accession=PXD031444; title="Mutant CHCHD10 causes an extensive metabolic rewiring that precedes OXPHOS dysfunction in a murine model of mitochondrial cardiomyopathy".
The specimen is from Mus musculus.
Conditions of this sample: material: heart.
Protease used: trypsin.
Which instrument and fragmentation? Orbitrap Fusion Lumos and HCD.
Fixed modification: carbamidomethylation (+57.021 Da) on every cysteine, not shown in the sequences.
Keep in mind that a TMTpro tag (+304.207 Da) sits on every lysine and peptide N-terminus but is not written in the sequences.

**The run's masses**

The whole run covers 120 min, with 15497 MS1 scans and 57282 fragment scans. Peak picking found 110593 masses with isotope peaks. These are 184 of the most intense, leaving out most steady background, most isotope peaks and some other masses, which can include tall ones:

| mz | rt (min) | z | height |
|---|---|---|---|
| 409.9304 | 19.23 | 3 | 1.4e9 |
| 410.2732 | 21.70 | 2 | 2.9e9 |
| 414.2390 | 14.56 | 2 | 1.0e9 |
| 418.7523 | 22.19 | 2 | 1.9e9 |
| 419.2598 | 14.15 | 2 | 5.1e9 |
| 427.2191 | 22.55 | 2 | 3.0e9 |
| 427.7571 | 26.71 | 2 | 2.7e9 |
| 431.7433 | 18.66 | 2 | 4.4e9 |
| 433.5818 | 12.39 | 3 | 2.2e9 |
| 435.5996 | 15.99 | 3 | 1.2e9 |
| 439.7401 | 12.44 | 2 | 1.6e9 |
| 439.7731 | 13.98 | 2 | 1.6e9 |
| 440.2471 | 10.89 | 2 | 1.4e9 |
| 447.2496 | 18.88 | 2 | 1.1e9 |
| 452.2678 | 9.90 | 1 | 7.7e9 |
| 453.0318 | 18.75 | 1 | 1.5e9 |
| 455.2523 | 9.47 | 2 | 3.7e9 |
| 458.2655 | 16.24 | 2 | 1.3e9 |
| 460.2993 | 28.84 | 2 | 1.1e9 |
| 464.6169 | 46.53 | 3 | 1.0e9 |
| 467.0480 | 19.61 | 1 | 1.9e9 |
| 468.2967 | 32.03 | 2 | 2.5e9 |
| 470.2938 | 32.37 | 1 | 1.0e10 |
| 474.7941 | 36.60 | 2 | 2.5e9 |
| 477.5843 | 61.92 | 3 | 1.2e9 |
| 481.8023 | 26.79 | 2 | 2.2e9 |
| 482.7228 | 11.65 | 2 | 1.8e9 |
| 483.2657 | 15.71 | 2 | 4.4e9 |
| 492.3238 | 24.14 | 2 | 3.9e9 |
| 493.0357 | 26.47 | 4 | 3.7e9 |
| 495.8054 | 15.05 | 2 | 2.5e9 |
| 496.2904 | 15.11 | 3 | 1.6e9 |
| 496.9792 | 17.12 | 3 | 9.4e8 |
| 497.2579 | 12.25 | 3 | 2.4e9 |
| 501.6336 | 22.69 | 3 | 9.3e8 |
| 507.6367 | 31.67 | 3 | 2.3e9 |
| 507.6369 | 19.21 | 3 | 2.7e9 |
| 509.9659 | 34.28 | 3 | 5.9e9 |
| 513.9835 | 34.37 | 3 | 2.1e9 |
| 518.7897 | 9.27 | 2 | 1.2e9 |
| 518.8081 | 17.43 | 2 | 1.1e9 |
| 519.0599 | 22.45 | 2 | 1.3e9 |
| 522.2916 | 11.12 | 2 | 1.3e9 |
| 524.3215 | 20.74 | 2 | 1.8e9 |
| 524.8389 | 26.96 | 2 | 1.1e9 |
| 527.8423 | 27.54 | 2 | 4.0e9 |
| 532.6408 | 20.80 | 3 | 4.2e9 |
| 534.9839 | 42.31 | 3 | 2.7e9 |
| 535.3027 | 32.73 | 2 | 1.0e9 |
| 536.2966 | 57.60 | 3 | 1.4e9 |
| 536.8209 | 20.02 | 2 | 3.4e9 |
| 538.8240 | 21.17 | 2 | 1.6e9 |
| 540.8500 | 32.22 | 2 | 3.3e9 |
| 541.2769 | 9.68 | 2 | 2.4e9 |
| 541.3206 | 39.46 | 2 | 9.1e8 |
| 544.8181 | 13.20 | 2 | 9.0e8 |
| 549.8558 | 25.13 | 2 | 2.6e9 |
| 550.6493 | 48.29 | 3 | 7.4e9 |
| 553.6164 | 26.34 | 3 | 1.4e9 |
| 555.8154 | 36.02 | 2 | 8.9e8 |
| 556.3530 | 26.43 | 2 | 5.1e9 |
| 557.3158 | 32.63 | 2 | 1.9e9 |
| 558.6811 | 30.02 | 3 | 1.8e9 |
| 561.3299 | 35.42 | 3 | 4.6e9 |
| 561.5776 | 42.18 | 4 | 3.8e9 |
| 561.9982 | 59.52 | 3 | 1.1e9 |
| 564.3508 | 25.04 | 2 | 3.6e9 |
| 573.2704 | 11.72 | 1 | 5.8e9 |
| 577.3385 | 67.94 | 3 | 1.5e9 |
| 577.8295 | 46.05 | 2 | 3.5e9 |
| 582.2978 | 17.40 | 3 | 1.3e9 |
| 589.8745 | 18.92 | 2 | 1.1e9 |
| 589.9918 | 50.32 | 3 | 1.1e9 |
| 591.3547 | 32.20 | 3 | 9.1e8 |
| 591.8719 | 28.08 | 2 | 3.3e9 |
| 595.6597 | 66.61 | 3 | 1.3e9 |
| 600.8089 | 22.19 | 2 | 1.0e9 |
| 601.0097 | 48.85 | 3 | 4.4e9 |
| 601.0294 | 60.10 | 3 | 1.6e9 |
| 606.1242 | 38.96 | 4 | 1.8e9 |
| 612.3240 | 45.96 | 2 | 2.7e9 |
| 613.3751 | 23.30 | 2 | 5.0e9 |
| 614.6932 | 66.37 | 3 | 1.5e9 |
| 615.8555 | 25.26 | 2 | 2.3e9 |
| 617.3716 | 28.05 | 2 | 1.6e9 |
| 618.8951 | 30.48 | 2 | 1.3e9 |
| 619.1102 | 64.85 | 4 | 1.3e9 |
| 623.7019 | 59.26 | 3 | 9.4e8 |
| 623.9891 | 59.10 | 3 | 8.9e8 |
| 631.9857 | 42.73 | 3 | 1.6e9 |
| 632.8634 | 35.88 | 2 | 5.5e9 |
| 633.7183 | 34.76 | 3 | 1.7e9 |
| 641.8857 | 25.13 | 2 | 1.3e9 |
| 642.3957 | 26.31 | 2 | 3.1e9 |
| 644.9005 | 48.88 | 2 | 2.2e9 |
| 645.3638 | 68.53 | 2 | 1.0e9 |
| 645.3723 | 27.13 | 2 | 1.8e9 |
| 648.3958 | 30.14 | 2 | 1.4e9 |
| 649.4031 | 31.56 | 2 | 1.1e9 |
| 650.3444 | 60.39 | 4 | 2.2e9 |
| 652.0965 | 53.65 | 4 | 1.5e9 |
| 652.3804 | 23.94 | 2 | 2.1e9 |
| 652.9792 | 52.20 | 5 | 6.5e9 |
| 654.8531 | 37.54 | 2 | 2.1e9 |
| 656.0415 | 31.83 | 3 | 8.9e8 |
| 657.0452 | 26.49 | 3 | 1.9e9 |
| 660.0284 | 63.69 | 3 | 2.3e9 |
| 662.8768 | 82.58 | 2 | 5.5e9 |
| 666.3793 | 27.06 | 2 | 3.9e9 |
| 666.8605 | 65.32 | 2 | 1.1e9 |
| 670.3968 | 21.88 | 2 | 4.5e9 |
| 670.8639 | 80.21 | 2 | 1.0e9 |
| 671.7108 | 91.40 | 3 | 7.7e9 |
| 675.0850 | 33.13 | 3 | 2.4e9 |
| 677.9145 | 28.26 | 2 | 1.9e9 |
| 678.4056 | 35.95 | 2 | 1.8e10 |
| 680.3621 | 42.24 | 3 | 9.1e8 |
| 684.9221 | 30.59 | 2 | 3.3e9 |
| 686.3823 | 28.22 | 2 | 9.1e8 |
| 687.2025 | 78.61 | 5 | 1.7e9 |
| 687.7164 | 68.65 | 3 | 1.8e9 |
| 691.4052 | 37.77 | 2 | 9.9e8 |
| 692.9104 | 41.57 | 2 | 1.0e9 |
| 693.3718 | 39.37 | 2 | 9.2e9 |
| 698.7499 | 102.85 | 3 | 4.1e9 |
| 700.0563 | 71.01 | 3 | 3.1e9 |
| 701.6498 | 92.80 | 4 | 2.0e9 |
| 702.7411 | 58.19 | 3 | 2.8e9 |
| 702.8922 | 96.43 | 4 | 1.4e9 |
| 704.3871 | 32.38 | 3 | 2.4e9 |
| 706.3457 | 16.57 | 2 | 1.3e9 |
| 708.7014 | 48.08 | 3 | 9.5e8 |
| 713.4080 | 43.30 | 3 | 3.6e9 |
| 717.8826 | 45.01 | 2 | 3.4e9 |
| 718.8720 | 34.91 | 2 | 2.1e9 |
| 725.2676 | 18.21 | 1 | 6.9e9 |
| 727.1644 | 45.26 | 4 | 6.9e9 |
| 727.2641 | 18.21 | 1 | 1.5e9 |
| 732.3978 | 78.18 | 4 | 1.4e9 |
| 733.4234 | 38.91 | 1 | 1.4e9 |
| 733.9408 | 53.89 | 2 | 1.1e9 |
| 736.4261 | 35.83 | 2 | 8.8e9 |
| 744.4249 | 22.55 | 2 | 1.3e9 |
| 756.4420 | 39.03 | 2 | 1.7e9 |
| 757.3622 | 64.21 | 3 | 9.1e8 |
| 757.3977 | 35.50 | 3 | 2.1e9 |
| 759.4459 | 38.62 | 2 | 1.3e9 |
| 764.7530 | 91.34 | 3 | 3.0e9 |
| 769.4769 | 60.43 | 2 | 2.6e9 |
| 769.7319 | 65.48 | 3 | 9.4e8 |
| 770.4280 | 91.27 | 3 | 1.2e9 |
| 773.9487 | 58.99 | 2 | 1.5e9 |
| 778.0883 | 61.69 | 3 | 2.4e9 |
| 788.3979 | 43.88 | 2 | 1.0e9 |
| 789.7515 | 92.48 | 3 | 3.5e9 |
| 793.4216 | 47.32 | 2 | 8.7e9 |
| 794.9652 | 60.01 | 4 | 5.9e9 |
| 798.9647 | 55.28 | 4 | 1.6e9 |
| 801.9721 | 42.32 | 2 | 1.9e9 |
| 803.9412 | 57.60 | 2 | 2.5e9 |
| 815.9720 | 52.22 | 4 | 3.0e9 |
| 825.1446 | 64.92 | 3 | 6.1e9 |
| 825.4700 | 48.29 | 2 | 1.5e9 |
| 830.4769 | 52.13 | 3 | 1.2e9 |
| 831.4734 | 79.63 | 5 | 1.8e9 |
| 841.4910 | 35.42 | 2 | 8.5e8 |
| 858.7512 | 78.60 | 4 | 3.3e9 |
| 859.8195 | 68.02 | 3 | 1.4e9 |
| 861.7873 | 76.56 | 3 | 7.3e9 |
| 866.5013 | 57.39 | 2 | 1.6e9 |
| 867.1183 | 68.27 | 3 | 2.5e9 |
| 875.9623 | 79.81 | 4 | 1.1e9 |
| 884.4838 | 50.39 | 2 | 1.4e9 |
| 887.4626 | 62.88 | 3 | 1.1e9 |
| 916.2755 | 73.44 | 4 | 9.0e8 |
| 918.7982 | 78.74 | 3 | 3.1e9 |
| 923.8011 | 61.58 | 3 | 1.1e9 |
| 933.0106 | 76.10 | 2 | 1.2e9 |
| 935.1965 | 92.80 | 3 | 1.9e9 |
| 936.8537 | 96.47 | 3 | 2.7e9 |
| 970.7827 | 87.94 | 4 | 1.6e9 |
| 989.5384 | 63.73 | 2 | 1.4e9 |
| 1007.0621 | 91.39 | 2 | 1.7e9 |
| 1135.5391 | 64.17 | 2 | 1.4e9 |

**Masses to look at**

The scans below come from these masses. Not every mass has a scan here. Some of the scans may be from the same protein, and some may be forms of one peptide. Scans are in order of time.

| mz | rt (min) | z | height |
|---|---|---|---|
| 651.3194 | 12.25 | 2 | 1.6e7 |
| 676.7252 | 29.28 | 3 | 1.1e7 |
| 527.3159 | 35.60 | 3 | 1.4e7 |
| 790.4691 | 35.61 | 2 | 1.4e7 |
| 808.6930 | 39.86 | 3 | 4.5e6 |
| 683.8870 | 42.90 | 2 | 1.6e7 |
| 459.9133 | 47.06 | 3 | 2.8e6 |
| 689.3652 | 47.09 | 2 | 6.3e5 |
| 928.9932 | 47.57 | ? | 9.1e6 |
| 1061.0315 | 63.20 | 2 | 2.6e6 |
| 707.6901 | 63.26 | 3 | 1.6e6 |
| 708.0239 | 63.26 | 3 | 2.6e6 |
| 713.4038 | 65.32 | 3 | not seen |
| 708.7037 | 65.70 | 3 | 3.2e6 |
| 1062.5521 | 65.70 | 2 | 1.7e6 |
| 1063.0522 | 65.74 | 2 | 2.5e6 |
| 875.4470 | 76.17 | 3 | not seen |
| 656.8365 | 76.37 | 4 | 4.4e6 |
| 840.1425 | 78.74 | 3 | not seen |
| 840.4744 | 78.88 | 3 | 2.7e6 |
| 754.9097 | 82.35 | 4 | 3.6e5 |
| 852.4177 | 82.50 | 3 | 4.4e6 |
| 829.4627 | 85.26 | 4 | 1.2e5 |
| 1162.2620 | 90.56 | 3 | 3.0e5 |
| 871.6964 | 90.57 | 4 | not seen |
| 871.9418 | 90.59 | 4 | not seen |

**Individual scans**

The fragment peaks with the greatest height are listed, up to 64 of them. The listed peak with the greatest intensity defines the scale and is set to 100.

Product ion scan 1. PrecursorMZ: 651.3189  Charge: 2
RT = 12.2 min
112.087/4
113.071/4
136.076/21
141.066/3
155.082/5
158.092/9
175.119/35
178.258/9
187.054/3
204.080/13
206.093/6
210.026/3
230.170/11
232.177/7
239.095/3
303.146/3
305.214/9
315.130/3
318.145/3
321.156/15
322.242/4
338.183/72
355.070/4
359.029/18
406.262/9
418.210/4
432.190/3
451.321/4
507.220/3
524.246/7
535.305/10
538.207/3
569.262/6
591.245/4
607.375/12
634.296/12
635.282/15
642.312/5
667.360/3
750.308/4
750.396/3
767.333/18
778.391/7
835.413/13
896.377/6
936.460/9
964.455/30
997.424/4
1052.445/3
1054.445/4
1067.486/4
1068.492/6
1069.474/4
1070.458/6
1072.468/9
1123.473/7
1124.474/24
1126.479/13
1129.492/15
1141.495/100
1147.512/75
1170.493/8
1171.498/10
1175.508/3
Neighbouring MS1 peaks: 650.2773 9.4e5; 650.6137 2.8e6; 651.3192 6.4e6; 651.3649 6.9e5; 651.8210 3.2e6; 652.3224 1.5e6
Plausible peptides:
1. TEDQGEYR - very strong
Source protein: Obscurin (Obscn, A2AAJ9)
Marked peaks: 175.119 is y1, 338.183 is y2, 524.246 is y4, 767.333 is y6, 896.377 is y7, 406.262 is b1, 535.305 is b2, 778.391 is b4, 835.413 is b5, 964.455 is b6, 158.092 is y1-NH3, 321.156 is y2-NH3, 507.220 is y4-NH3, 634.296 is y5-H2O, 635.282 is y5-NH3, 318.145 is y5-NH3²⁺, 750.308 is y6-NH3, 750.396 is a4, 936.460 is a6, 642.312 is p-H2O²⁺, 315.130 is internal QGE, 112.087 is immonium R-NH3, 136.076 is immonium Y, 305.214 is intact tag

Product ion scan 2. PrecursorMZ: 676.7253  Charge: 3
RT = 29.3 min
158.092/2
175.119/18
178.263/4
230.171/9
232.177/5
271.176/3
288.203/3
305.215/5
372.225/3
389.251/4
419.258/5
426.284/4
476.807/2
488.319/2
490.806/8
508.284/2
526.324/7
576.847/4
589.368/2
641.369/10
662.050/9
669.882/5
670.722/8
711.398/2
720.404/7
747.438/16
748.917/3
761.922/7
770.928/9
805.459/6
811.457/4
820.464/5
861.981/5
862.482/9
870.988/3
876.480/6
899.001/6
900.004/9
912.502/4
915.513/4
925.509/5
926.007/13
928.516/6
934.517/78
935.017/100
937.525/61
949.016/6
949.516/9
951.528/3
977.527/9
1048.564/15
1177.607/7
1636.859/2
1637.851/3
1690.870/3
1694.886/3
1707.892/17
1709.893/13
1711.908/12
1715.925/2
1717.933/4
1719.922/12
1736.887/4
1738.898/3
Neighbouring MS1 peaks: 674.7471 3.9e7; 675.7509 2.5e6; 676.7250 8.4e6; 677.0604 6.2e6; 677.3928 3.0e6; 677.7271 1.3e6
Plausible peptides:
1. NKEATEGTTVTLR - very strong
Source protein: Obscurin (Obscn, A2AAJ9)
Marked peaks: 175.119 is y1, 288.203 is y2, 389.251 is y3, 488.319 is y4, 589.368 is y5, 747.438 is y7, 876.480 is y8, 977.527 is y9, 1048.564 is y10, 1177.607 is y11, 805.459 is y12²⁺, 419.258 is b1, 426.284 is b2²⁺, 490.806 is b3²⁺, 526.324 is b4²⁺, 576.847 is b5²⁺, 641.369 is b6²⁺, 669.882 is b7²⁺, 720.404 is b8²⁺, 770.928 is b9²⁺, 820.464 is b10²⁺, 870.988 is b11²⁺, 158.092 is y1-NH3, 271.176 is y2-NH3, 372.225 is y3-NH3, 711.398 is b8-H2O²⁺, 761.922 is b9-H2O²⁺, 811.457 is b10-H2O²⁺, 861.981 is b11-H2O²⁺, 670.722 is p-H2O³⁺, 305.215 is intact tag, 862.482 is b11-H2O²⁺ iso1

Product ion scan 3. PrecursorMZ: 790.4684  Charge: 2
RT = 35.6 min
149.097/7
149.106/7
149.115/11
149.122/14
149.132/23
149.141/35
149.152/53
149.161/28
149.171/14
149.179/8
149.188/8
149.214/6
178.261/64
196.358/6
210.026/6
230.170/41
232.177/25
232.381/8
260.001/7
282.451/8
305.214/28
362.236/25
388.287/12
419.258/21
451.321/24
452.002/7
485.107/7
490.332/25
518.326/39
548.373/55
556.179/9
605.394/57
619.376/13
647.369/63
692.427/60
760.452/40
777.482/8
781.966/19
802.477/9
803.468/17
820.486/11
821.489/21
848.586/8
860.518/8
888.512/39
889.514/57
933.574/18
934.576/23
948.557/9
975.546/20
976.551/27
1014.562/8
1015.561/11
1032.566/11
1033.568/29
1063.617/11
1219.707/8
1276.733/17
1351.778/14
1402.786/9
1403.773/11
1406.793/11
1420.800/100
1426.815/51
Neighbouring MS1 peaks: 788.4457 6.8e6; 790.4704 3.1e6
Plausible peptides:
1. GGVELQSGPK - very strong
Source protein: Obscurin (Obscn, A2AAJ9)
Marked peaks: 451.321 is y1, 548.373 is y2, 605.394 is y3, 692.427 is y4, 820.486 is y5, 933.574 is y6, 362.236 is b1, 419.258 is b2, 518.326 is b3, 647.369 is b4, 760.452 is b5, 888.512 is b6, 975.546 is b7, 1032.566 is b8, 802.477 is y5-H2O, 1014.562 is b8-H2O, 490.332 is a3, 619.376 is a4, 860.518 is a6, 305.214 is intact tag

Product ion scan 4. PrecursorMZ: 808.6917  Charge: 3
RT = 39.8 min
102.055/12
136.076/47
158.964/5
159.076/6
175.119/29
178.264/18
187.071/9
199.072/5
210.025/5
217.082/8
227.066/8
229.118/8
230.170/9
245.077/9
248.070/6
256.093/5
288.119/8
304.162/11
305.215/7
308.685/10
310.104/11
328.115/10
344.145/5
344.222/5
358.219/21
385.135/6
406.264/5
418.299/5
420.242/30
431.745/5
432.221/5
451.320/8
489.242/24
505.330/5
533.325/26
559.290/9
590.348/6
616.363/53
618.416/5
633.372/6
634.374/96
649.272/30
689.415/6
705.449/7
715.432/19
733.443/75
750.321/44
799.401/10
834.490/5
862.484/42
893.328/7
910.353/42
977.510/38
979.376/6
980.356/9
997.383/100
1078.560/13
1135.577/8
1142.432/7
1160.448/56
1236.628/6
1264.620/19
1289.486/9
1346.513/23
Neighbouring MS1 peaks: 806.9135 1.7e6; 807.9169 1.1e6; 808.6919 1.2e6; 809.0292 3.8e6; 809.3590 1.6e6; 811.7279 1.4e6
Plausible peptides:
1. DLTVEDTGEYSCTCGQER - very strong
Source protein: Obscurin (Obscn, A2AAJ9)
Marked peaks: 175.119 is y1, 304.162 is y2, 432.221 is y3, 489.242 is y4, 649.272 is y5, 750.321 is y6, 910.353 is y7, 997.383 is y8, 1160.448 is y9, 1289.486 is y10, 1346.513 is y11, 420.242 is b1, 533.325 is b2, 634.374 is b3, 733.443 is b4, 862.484 is b5, 977.510 is b6, 1078.560 is b7, 1135.577 is b8, 1264.620 is b9, 893.328 is y7-NH3, 979.376 is y8-H2O, 980.356 is y8-NH3, 1142.432 is y9-H2O, 616.363 is b3-H2O, 715.432 is b4-H2O, 505.330 is a2, 705.449 is a4, 834.490 is a5, 1236.628 is a9, 159.076 is internal TG, 187.071 is internal GE, 199.072 is internal DT-H2O, 217.082 is internal DT, 227.066 is internal ED-H2O, 229.118 is internal VE, 245.077 is internal ED, 248.070 is internal SC, 288.119 is internal TGE, 344.145 is internal VED, 102.055 is immonium E, 136.076 is immonium Y, 305.215 is intact tag

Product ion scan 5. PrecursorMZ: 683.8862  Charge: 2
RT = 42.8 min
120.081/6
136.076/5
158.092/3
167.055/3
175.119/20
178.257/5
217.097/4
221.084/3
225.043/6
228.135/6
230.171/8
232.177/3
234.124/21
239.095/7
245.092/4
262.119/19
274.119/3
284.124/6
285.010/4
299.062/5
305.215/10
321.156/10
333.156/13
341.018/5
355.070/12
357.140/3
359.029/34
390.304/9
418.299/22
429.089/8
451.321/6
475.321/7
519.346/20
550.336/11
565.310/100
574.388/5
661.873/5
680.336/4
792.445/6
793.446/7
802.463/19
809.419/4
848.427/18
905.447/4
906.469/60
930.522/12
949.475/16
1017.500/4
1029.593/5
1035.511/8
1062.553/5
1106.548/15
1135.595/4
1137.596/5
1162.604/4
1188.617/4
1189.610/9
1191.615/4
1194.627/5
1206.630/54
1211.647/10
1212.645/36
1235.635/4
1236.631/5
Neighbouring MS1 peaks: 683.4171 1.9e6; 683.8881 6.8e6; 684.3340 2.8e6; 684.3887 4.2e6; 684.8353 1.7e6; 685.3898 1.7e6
Plausible peptides:
1. LTPADAGVYR - very strong
Source protein: Obscurin (Obscn, A2AAJ9)
Marked peaks: 175.119 is y1, 565.310 is y5, 680.336 is y6, 848.427 is y8, 949.475 is y9, 418.299 is b1, 519.346 is b2, 802.463 is b5, 930.522 is b7, 1029.593 is b8, 158.092 is y1-NH3, 321.156 is y2-NH3, 390.304 is a1, 228.135 is internal AGV, 284.124 is internal PAD, 136.076 is immonium Y, 305.215 is intact tag

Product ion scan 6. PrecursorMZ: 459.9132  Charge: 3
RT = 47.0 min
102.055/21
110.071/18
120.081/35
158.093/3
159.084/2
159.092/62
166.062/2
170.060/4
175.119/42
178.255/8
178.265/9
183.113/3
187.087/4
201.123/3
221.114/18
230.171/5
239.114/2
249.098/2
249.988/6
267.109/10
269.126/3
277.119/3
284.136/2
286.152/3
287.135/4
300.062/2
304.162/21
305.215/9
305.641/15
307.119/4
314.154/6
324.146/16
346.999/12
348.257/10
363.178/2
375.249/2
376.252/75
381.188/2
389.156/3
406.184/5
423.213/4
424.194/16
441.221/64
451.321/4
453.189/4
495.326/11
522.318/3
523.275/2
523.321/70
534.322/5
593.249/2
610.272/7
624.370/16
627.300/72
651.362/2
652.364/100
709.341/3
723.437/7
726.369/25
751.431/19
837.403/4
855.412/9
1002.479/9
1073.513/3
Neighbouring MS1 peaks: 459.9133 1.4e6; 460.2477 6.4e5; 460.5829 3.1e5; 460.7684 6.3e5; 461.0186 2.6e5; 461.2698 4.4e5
Plausible peptides:
1. AFEVWHER - very strong
Source protein: Obscurin (Obscn, A2AAJ9)
Marked peaks: 175.119 is y1, 304.162 is y2, 441.221 is y3, 221.114 is y3²⁺, 627.300 is y4, 314.154 is y4²⁺, 726.369 is y5, 855.412 is y6, 1002.479 is y7, 376.252 is b1, 523.321 is b2, 652.364 is b3, 751.431 is b4, 158.093 is y1-NH3, 286.152 is y2-H2O, 287.135 is y2-NH3, 423.213 is y3-H2O, 424.194 is y3-NH3, 610.272 is y4-NH3, 305.641 is y4-NH3²⁺, 709.341 is y5-NH3, 837.403 is y6-H2O, 348.257 is a1, 495.326 is a2, 624.370 is a3, 723.437 is a4, 239.114 is internal HE-CO, 249.098 is internal HE-H2O, 267.109 is internal HE, 277.119 is internal FE, 324.146 is internal WH, 453.189 is internal WHE, 102.055 is immonium E, 110.071 is immonium H, 120.081 is immonium F, 159.092 is immonium W, 305.215 is intact tag

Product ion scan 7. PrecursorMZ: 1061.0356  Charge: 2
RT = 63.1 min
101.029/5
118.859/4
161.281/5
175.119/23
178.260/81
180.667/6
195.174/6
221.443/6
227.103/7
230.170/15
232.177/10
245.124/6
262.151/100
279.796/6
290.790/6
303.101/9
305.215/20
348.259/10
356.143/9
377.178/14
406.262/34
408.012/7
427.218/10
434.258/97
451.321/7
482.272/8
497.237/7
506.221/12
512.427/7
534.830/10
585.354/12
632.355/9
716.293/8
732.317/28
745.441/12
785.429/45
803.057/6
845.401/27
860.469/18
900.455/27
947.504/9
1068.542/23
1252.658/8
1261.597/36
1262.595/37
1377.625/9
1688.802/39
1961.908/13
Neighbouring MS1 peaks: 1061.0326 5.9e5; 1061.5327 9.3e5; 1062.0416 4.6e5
Plausible peptides:
1. EPTLDSISELPEEDSR - very strong
Source protein: Obscurin (Obscn, A2AAJ9)
Marked peaks: 175.119 is y1, 262.151 is y2, 377.178 is y3, 506.221 is y4, 732.317 is y6, 845.401 is y7, 1261.597 is y11, 434.258 is b1, 632.355 is b3, 745.441 is b4, 860.469 is b5, 947.504 is b6, 245.124 is y2-NH3, 406.262 is a1, 227.103 is internal PE, 356.143 is internal PEE, 427.218 is internal PTLD, 305.215 is intact tag, 1262.595 is y11 iso1

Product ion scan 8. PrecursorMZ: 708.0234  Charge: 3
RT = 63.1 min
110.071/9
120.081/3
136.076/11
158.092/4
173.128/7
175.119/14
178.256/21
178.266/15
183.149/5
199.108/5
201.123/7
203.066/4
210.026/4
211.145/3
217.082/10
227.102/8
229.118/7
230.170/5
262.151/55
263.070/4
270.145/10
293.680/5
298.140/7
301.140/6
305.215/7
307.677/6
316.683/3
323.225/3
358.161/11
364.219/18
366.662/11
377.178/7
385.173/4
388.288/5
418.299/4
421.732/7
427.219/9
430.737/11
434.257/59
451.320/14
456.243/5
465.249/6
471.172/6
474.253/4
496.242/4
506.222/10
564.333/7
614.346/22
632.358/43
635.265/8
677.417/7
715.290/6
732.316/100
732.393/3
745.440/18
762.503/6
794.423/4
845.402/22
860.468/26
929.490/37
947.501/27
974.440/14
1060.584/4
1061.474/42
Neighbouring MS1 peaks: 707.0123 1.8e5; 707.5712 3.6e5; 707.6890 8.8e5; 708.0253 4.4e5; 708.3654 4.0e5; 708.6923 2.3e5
Plausible peptides:
1. EPTLDSISELPEEDSR via the M+1 peak - very strong
Source protein: Obscurin (Obscn, A2AAJ9)
Marked peaks: 175.119 is y1, 262.151 is y2, 377.178 is y3, 506.222 is y4, 635.265 is y5, 732.316 is y6, 366.662 is y6²⁺, 845.402 is y7, 974.440 is y8, 1061.474 is y9, 434.257 is b1, 632.358 is b3, 745.440 is b4, 860.468 is b5, 947.501 is b6, 1060.584 is b7, 158.092 is y1-NH3, 715.290 is y6-NH3, 614.346 is b3-H2O, 929.490 is b6-H2O, 173.128 is internal SI-CO, 183.149 is internal LP-CO, 199.108 is internal PT, 201.123 is internal SI, 203.066 is internal DS, 211.145 is internal LP, 217.082 is internal SE, 227.102 is internal PE, 229.118 is internal LD, 427.219 is internal PTLD, 471.172 is internal PEED, 305.215 is intact tag

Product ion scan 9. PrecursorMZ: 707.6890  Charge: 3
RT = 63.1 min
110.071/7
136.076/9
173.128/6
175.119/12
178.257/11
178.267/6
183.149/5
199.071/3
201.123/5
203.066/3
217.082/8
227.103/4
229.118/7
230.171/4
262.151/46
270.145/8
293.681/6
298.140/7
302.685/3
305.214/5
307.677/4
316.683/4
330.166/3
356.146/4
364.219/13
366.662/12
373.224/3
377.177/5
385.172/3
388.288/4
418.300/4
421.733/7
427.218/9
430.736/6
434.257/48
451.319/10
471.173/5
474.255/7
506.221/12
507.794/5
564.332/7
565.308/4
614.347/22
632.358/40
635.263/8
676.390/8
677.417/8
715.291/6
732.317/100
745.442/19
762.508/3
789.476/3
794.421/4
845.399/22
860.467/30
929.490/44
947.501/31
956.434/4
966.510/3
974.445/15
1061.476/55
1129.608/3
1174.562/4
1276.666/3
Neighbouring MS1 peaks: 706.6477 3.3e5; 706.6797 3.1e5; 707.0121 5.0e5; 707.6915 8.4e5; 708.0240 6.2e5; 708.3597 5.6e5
The same neutral mass as scan 7, at another charge and at about the same time. Recurring here: that scan's b5, b6, y1, y2, y3, y4, y6 and y7.
Plausible peptides:
1. EPTLDSISELPEEDSR - very strong
Source protein: Obscurin (Obscn, A2AAJ9)
Marked peaks: 175.119 is y1, 262.151 is y2, 377.177 is y3, 506.221 is y4, 635.263 is y5, 732.317 is y6, 366.662 is y6²⁺, 845.399 is y7, 974.445 is y8, 1061.476 is y9, 1174.562 is y10, 434.257 is b1, 632.358 is b3, 745.442 is b4, 860.467 is b5, 947.501 is b6, 1276.666 is b9, 715.291 is y6-NH3, 956.434 is y8-H2O, 614.347 is b3-H2O, 929.490 is b6-H2O, 1129.608 is b8-H2O, 173.128 is internal SI-CO, 199.071 is internal SE-H2O, 201.123 is internal SI, 203.066 is internal DS, 217.082 is internal SE, 227.103 is internal PE, 229.118 is internal LD, 330.166 is internal TLD, 356.146 is internal PEE, 427.218 is internal PTLD, 471.173 is internal PEED, 305.214 is intact tag

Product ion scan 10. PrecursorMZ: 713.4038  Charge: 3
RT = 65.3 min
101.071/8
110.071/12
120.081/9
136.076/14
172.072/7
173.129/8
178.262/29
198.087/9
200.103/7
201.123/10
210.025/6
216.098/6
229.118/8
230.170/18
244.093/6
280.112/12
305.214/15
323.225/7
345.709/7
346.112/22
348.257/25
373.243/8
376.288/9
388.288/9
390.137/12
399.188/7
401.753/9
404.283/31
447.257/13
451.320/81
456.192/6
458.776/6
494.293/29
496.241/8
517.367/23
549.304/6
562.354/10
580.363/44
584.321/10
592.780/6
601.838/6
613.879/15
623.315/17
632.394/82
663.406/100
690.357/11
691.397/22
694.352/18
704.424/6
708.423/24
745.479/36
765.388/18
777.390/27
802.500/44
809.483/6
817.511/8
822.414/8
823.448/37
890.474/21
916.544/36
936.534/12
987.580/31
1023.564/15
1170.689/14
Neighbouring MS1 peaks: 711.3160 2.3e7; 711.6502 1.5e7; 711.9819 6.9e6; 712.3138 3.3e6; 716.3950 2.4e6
Plausible peptides:
1. VIDLGNAQSLDQEK - very strong
Source protein: Obscurin (Obscn, A2AAJ9)
Marked peaks: 451.320 is y1, 580.363 is y2, 708.423 is y3, 823.448 is y4, 936.534 is y5, 1023.564 is y6, 404.283 is b1, 517.367 is b2, 632.394 is b3, 745.479 is b4, 802.500 is b5, 916.544 is b6, 987.580 is b7, 562.354 is y2-H2O, 691.397 is y3-NH3, 345.709 is y3-H2O²⁺, 376.288 is a1, 172.072 is internal GN, 173.129 is internal SL-CO, 198.087 is internal QS-H2O, 200.103 is internal AQ, 201.123 is internal SL, 216.098 is internal QS, 229.118 is internal ID, 244.093 is internal DQ, 101.071 is immonium Q, 305.214 is intact tag

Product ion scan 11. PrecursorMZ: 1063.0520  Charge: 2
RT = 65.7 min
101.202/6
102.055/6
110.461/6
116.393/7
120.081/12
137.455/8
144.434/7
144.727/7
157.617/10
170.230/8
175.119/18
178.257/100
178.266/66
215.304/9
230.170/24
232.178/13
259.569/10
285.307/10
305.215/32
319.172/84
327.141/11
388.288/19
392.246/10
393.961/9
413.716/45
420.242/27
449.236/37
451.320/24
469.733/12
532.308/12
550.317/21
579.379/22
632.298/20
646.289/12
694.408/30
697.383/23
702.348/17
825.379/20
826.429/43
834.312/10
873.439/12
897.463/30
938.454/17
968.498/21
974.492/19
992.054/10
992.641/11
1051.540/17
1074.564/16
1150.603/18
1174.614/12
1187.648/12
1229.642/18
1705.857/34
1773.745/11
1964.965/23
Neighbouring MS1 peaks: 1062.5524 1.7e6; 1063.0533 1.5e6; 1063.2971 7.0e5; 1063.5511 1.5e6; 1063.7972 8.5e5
Plausible peptides:
1. DGTCSLLVTGLAPTDSGR via the M+1 peak - very strong
Source protein: Obscurin (Obscn, A2AAJ9)
Marked peaks: 175.119 is y1, 319.172 is y3, 632.298 is y6, 873.439 is y9, 974.492 is y10, 420.242 is b1, 825.379 is b5, 938.454 is b6, 1051.540 is b7, 1150.603 is b8, 392.246 is a1, 550.317 is a3, 305.215 is intact tag

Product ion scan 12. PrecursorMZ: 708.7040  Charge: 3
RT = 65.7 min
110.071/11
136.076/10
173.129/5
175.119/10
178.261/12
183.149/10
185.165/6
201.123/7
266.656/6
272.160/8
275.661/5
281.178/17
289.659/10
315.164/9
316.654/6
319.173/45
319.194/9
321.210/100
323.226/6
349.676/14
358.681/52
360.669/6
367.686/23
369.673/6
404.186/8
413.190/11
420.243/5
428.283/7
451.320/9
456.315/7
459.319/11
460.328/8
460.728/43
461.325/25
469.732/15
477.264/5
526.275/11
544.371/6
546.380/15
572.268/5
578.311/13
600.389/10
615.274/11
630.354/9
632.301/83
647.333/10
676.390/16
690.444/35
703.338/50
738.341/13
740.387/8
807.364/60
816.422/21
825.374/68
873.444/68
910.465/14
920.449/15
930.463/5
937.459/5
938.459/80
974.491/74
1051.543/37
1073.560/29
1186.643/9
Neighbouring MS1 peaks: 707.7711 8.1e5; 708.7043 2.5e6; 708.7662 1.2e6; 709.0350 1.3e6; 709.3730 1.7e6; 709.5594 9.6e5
Plausible peptides:
1. DGTCSLLVTGLAPTDSGR - very strong
Source protein: Obscurin (Obscn, A2AAJ9)
Marked peaks: 175.119 is y1, 319.173 is y3, 632.301 is y6, 316.654 is y6²⁺, 703.338 is y7, 816.422 is y8, 873.444 is y9, 974.491 is y10, 1073.560 is y11, 1186.643 is y12, 420.243 is b1, 477.264 is b2, 578.311 is b3, 738.341 is b4, 825.374 is b5, 938.459 is b6, 1051.543 is b7, 615.274 is y6-NH3, 807.364 is b5-H2O, 920.449 is b6-H2O, 910.465 is a6, 173.129 is internal SL-CO, 201.123 is internal SL, 272.160 is internal TGL

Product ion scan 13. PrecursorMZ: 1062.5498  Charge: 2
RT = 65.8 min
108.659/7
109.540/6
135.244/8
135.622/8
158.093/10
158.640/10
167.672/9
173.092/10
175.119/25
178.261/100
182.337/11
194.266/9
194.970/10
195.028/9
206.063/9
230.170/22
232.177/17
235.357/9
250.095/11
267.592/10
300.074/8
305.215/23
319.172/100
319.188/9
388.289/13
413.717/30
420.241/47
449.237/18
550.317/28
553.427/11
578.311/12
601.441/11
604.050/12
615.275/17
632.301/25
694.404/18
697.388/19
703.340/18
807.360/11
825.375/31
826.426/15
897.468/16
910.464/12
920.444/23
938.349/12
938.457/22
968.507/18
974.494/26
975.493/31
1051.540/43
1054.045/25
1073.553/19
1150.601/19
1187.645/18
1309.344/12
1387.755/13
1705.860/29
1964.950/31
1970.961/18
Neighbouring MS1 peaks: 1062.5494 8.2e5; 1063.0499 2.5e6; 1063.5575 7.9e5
The same neutral mass as scan 12, at another charge and at about the same time. Recurring here: scan 12's b6, b7, y1, y3, y6, y7, y10 and y11.
Plausible peptides:
1. DGTCSLLVTGLAPTDSGR - very strong
Source protein: Obscurin (Obscn, A2AAJ9)
Marked peaks: 175.119 is y1, 319.172 is y3, 632.301 is y6, 703.340 is y7, 974.494 is y10, 1073.553 is y11, 420.241 is b1, 578.311 is b3, 825.375 is b5, 938.457 is b6, 1051.540 is b7, 1150.601 is b8, 158.093 is y1-NH3, 615.275 is y6-NH3, 807.360 is b5-H2O, 920.444 is b6-H2O, 550.317 is a3, 910.464 is a6, 1054.045 is p-NH3²⁺, 305.215 is intact tag, 975.493 is y10 iso1

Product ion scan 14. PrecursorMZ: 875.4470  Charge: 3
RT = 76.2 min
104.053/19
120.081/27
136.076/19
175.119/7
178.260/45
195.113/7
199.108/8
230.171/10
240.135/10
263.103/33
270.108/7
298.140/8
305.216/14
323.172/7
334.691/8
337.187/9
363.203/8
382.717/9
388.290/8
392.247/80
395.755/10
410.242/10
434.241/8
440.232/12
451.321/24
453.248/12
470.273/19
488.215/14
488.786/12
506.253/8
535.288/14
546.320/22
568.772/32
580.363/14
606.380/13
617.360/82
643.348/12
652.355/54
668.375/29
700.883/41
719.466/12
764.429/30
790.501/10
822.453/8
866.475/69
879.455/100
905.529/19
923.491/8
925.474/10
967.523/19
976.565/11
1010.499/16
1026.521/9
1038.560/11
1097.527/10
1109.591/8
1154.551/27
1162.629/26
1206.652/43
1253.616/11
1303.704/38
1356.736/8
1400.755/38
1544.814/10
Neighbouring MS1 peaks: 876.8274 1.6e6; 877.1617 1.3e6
Plausible peptides:
1. SLTIADAGEYLCTCGQEK - very strong
Source protein: Obscurin (Obscn, A2AAJ9)
Marked peaks: 451.321 is y1, 580.363 is y2, 925.474 is y5, 1026.521 is y6, 392.247 is b1, 606.380 is b3, 719.466 is b4, 790.501 is b5, 905.529 is b6, 976.565 is b7, 1162.629 is b9, 136.076 is immonium Y, 305.216 is intact tag

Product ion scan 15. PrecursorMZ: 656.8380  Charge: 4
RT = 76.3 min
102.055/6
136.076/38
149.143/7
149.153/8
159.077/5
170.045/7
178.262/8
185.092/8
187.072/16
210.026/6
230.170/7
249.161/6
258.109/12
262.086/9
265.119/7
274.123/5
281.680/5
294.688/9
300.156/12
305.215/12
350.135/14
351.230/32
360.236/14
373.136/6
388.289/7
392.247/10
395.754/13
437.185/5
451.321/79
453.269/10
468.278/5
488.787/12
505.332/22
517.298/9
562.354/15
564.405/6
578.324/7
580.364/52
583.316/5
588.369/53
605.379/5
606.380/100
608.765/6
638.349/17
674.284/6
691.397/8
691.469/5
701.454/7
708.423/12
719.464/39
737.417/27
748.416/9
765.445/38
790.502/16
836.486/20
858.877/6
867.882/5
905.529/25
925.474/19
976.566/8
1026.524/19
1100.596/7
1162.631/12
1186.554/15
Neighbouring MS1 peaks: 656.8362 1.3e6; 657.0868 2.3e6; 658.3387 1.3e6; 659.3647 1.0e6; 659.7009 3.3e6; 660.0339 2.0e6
The same neutral mass as scan 14, in a different charge state and at about the same time. Recurring here: scan 14's b5, b6, b7, b9, y1, y2, y5 and y6.
Plausible peptides:
1. SLTIADAGEYLCTCGQEK - very strong
Source protein: Obscurin (Obscn, A2AAJ9)
Marked peaks: 451.321 is y1, 580.364 is y2, 708.423 is y3, 765.445 is y4, 925.474 is y5, 1026.524 is y6, 1186.554 is y7, 392.247 is b1, 505.332 is b2, 606.380 is b3, 719.464 is b4, 790.502 is b5, 905.529 is b6, 976.566 is b7, 1162.631 is b9, 562.354 is y2-H2O, 281.680 is y2-H2O²⁺, 691.397 is y3-NH3, 748.416 is y4-NH3, 588.369 is b3-H2O, 701.454 is b4-H2O, 691.469 is a4, 159.077 is internal AD-CO, 187.072 is internal AD, 258.109 is internal QE, 262.086 is internal CT, 274.123 is internal LC, 300.156 is internal IAD, 350.135 is internal GEY, 373.136 is internal DAGE, 437.185 is internal YLC, 102.055 is immonium E, 136.076 is immonium Y, 305.215 is intact tag

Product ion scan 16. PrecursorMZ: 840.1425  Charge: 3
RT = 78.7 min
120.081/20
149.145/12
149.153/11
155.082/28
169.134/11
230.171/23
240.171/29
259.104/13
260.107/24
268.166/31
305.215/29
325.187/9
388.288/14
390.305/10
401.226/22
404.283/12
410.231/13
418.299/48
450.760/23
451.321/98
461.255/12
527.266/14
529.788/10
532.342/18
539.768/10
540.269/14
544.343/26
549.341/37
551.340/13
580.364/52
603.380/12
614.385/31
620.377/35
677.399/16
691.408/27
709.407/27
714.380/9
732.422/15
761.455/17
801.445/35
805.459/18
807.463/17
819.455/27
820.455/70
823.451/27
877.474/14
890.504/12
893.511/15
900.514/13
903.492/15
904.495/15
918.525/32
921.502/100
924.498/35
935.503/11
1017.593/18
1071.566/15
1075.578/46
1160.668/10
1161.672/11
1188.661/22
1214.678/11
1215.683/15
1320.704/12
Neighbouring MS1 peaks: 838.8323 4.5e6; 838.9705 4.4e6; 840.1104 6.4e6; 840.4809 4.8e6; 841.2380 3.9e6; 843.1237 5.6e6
Plausible peptides:
1. VQAESVVVSTPVQEFYK - very strong
Source protein: Obscurin (Obscn, A2AAJ9)
Marked peaks: 451.321 is y1, 614.385 is y2, 761.455 is y3, 890.504 is y4, 1214.678 is y7, 404.283 is b1, 532.342 is b2, 603.380 is b3, 732.422 is b4, 819.455 is b5, 918.525 is b6, 1017.593 is b7, 801.445 is b5-H2O, 900.514 is b6-H2O, 325.187 is internal PVQ, 120.081 is immonium F, 305.215 is intact tag, 1215.683 is y7 iso1

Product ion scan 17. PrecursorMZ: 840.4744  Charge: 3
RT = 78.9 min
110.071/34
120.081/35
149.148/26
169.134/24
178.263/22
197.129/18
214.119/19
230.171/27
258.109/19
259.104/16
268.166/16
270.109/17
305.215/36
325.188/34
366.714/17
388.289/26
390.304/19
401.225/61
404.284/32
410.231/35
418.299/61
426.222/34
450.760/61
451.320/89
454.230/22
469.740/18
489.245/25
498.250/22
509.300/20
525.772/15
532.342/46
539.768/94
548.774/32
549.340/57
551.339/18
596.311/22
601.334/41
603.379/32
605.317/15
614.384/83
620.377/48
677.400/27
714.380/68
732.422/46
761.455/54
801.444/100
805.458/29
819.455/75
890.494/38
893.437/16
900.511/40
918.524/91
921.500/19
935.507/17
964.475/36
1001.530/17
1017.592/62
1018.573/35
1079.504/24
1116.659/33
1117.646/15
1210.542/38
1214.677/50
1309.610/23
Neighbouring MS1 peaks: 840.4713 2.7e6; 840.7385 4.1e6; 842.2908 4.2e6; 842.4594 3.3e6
Plausible peptides:
1. VQAESVVVSTPVQEFYK via the M+1 peak - very strong
Source protein: Obscurin (Obscn, A2AAJ9)
Marked peaks: 451.320 is y1, 614.384 is y2, 761.455 is y3, 890.494 is y4, 1214.677 is y7, 404.284 is b1, 532.342 is b2, 603.379 is b3, 732.422 is b4, 819.455 is b5, 918.524 is b6, 1017.592 is b7, 1116.659 is b8, 1001.530 is y5-NH3, 801.444 is b5-H2O, 900.511 is b6-H2O, 169.134 is internal PV-CO, 197.129 is internal PV, 258.109 is internal QE, 325.188 is internal PVQ, 454.230 is internal PVQE, 120.081 is immonium F, 305.215 is intact tag

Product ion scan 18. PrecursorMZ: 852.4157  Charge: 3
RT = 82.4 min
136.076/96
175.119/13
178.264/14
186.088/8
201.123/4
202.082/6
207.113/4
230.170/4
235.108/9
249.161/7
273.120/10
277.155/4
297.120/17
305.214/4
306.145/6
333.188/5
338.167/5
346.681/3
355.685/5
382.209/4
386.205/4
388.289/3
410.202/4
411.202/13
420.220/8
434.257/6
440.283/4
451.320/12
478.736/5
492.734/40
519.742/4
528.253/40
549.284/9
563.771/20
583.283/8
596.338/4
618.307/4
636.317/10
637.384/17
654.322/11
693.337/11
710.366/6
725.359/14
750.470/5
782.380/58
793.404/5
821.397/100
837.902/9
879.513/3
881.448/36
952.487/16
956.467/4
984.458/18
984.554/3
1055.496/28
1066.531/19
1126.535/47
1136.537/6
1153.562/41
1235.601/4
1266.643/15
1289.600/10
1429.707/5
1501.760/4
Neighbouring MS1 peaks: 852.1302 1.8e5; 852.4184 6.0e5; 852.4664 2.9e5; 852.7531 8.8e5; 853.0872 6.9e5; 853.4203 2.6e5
Plausible peptides:
1. EDSGQYAAYISNAVGAAYSSAR - very strong
Source protein: Obscurin (Obscn, A2AAJ9)
Marked peaks: 175.119 is y1, 333.188 is y3, 420.220 is y4, 583.283 is y5, 654.322 is y6, 725.359 is y7, 782.380 is y8, 881.448 is y9, 952.487 is y10, 1066.531 is y11, 1153.562 is y12, 1266.643 is y13, 1429.707 is y14, 434.257 is b1, 549.284 is b2, 636.317 is b3, 693.337 is b4, 821.397 is b5, 984.458 is b6, 1055.496 is b7, 1126.535 is b8, 1289.600 is b9, 1136.537 is y12-NH3, 618.307 is b3-H2O, 793.404 is a5, 956.467 is a6, 186.088 is internal GQ, 201.123 is internal IS, 202.082 is internal SN, 207.113 is internal YA-CO, 235.108 is internal YA, 249.161 is internal YI-CO, 273.120 is internal SGQ, 277.155 is internal YI, 306.145 is internal YAA, 386.205 is internal ISNA, 136.076 is immonium Y, 305.214 is intact tag

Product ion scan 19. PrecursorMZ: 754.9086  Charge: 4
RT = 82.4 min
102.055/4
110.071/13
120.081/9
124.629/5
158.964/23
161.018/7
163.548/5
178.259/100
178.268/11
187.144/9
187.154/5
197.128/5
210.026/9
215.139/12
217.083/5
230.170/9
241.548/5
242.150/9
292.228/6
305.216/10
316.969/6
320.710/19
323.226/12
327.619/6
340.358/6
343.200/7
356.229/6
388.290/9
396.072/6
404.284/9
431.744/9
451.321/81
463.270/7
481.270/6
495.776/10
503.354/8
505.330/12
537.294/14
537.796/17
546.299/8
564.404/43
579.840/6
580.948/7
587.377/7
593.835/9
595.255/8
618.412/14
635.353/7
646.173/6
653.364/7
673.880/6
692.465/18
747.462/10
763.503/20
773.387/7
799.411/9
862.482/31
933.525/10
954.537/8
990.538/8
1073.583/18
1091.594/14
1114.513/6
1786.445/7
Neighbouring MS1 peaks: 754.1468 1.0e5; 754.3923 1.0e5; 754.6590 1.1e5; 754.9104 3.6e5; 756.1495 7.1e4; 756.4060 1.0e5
Plausible peptides:
1. VTLEDAGTITLQVGSCSSEAQLK via the M+1 peak - moderate
2. VTLEDAGTITLQ(+0.98)VGSCSSEAQLK - very weak
Source protein: Obscurin (Obscn, A2AAJ9)
Marked peaks for the first candidate: 451.321 is y1, 564.404 is y2, 692.465 is y3, 763.503 is y4, 799.411 is y12²⁺, 404.284 is b1, 505.330 is b2, 618.412 is b3, 747.462 is b4, 862.482 is b5, 933.525 is b6, 990.538 is b7, 1091.594 is b8, 1073.583 is b8-H2O, 343.200 is internal TLQ, 102.055 is immonium E, 305.216 is intact tag

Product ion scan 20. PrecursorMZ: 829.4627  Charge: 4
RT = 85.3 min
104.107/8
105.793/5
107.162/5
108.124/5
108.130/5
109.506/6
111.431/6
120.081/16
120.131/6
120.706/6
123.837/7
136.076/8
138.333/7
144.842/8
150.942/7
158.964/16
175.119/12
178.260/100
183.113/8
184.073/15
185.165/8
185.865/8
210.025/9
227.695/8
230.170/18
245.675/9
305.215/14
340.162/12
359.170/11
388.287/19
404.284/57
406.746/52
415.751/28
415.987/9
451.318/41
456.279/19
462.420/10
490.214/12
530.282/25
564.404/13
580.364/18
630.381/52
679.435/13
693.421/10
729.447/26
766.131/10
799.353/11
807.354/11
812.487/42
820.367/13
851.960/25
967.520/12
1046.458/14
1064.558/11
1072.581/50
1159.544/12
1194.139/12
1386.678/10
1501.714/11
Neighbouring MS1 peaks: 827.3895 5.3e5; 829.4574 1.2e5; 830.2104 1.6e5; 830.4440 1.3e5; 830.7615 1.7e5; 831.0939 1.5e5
Plausible peptides:
1. VPEVTVLEPLKDVQLSEGQDAHFR - strong
Source protein: Obscurin (Obscn, A2AAJ9)
Marked peaks: 175.119 is y1, 530.282 is y4, 1046.458 is y9, 1159.544 is y10, 1386.678 is y12, 1501.714 is y13, 967.520 is y14²⁺, 1072.581 is y16²⁺, 404.284 is b1, 630.381 is b3, 729.447 is b4, 812.487 is b5-H2O, 120.081 is immonium F, 305.215 is intact tag

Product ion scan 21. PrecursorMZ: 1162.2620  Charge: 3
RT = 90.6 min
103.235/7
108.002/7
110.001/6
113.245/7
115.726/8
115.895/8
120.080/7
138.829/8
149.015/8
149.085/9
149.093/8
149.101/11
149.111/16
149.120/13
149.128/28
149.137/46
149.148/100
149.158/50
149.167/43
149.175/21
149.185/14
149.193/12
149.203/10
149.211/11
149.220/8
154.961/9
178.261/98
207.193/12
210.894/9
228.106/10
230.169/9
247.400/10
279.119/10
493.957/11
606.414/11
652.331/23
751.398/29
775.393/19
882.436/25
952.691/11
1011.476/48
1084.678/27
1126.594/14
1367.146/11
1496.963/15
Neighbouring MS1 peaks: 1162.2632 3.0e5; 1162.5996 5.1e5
Plausible peptides:
1. DMTVMEPAPAWFECETSIPSVRPPK via the M+1 peak - weak
Source protein: Obscurin (Obscn, A2AAJ9), if the peptide is right
Marked peaks: 1084.678 is y7, 652.331 is b3, 751.398 is b4, 882.436 is b5, 1011.476 is b6, 120.080 is immonium F

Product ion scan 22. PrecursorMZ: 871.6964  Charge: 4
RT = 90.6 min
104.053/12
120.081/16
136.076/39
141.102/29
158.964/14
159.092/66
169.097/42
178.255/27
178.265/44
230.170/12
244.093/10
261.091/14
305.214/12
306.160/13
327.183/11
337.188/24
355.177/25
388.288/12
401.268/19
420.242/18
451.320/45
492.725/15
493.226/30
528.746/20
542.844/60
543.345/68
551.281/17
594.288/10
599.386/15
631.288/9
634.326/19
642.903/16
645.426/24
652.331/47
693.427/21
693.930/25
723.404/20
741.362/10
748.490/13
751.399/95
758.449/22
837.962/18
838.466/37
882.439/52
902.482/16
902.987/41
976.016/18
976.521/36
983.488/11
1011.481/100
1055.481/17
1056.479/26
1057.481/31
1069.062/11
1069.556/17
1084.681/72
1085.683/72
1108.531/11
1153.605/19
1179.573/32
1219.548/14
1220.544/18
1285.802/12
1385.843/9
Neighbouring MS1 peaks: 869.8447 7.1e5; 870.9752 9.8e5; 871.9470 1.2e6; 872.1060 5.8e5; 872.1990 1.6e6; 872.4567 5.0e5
Plausible peptides:
1. DMTVMEPAPAWFECETSIPSVRPPK - very strong
Source protein: Obscurin (Obscn, A2AAJ9)
Marked peaks: 451.320 is y1, 645.426 is y3, 401.268 is y4²⁺, 1084.681 is y7, 542.844 is y7²⁺, 599.386 is y8²⁺, 642.903 is y9²⁺, 1385.843 is y10, 693.427 is y10²⁺, 837.962 is y12²⁺, 902.482 is y13²⁺, 976.016 is y14²⁺, 1069.062 is y15²⁺, 420.242 is b1, 551.281 is b2, 652.331 is b3, 751.399 is b4, 882.439 is b5, 1011.481 is b6, 1108.531 is b7, 1179.573 is b8, 634.326 is b3-H2O, 723.404 is a4, 983.488 is a6, 141.102 is internal PA-CO, 169.097 is internal PA, 261.091 is internal ME, 337.188 is internal PAPA, 355.177 is internal PAW, 631.288 is internal PAWFE, 104.053 is immonium M, 120.081 is immonium F, 159.092 is immonium W, 305.214 is intact tag, 543.345 is y7²⁺ iso1, 693.930 is y10²⁺ iso1, 976.521 is y14²⁺ iso1, 1069.556 is y15²⁺ iso1, 1085.683 is y7 iso1

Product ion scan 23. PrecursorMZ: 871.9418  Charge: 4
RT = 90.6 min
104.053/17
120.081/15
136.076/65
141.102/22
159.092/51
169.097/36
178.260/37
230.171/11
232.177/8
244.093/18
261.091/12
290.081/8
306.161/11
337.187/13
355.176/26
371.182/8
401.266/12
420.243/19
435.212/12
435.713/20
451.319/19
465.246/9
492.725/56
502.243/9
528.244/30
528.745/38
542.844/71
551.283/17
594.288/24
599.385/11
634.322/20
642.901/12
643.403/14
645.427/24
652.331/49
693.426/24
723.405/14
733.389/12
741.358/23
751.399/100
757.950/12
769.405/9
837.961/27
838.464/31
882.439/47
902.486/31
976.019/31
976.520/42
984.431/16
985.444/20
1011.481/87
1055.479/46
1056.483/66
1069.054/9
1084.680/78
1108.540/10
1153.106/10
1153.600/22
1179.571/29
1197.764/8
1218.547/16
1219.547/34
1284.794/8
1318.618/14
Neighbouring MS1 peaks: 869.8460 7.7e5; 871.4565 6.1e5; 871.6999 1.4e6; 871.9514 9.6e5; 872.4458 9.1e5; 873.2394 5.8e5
Plausible peptides:
1. DMTVMEPAPAWFECETSIPSVRPPK via the M+1 peak - strong
Source protein: Obscurin (Obscn, A2AAJ9)
Marked peaks: 451.319 is y1, 645.427 is y3, 401.266 is y4²⁺, 1084.680 is y7, 542.844 is y7²⁺, 1197.764 is y8, 599.385 is y8²⁺, 1284.794 is y9, 642.901 is y9²⁺, 693.426 is y10²⁺, 757.950 is y11²⁺, 837.961 is y12²⁺, 902.486 is y13²⁺, 976.019 is y14²⁺, 1069.054 is y15²⁺, 1153.106 is y17²⁺, 420.243 is b1, 551.283 is b2, 652.331 is b3, 751.399 is b4, 882.439 is b5, 1011.481 is b6, 1108.540 is b7, 1179.571 is b8, 634.322 is b3-H2O, 733.389 is b4-H2O, 723.405 is a4, 141.102 is internal PA-CO, 169.097 is internal PA, 261.091 is internal ME, 290.081 is internal EC, 337.187 is internal PAPA, 355.176 is internal PAW, 502.243 is internal PAWF, 104.053 is immonium M, 120.081 is immonium F, 159.092 is immonium W, 643.403 is y9²⁺ iso1, 838.464 is y12²⁺ iso1, 976.520 is y14²⁺ iso1, 1153.600 is y17²⁺ iso1

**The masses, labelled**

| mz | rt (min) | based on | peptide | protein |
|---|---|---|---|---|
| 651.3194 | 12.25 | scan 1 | TEDQGEYR | Obscn |
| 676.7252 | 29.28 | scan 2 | NKEATEGTTVTLR | Obscn |
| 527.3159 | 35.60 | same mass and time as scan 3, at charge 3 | GGVELQSGPK | Obscn |
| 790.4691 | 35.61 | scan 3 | GGVELQSGPK | Obscn |
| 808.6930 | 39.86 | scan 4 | DLTVEDTGEYSCTCGQER | Obscn |
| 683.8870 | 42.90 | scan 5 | LTPADAGVYR | Obscn |
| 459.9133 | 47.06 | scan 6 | AFEVWHER | Obscn |
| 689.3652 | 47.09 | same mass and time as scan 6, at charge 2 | AFEVWHER | Obscn |
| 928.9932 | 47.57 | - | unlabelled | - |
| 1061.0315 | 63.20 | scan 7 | EPTLDSISELPEEDSR | Obscn |
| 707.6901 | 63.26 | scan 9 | EPTLDSISELPEEDSR | Obscn |
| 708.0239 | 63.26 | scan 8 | EPTLDSISELPEEDSR via the M+1 peak | Obscn |
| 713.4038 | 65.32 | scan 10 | VIDLGNAQSLDQEK | Obscn |
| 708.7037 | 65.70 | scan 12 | DGTCSLLVTGLAPTDSGR | Obscn |
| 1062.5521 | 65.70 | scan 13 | DGTCSLLVTGLAPTDSGR | Obscn |
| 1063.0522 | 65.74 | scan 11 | DGTCSLLVTGLAPTDSGR via the M+1 peak | Obscn |
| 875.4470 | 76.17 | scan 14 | SLTIADAGEYLCTCGQEK | Obscn |
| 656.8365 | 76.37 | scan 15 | SLTIADAGEYLCTCGQEK | Obscn |
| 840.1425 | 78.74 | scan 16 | VQAESVVVSTPVQEFYK | Obscn |
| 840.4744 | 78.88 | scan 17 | VQAESVVVSTPVQEFYK via the M+1 peak | Obscn |
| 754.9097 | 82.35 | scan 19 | VTLEDAGTITLQVGSCSSEAQLK via the M+1 peak (uncertain) | Obscn |
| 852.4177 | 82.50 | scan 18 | EDSGQYAAYISNAVGAAYSSAR | Obscn |
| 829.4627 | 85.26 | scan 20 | VPEVTVLEPLKDVQLSEGQDAHFR | Obscn |
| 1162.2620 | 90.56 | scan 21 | DMTVMEPAPAWFECETSIPSVRPPK via the M+1 peak (uncertain) | Obscn, if the peptide is right |
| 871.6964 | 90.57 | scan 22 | DMTVMEPAPAWFECETSIPSVRPPK | Obscn |
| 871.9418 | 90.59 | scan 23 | DMTVMEPAPAWFECETSIPSVRPPK via the M+1 peak | Obscn |

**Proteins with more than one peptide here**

- Scans 1, 2, 3, 4, 5, 6, 7, 8, 9, 10, 11, 12, 13, 14, 15, 16, 17, 18, 19, 20, 22 and 23: 15 peptides of Obscurin (Obscn, A2AAJ9). These scans cover residues 2757-2766, 2819-2843, 2962-2971, 3714-3726, 3853-3870, 4806-4823, 5193-5216, 5259-5281, 5635-5642, 5701-5716, 5900-5917, 6275-6296, 6738-6754, 6917-6924 and 8725-8738 of its 8886 residues. Scan 21 may belong here too.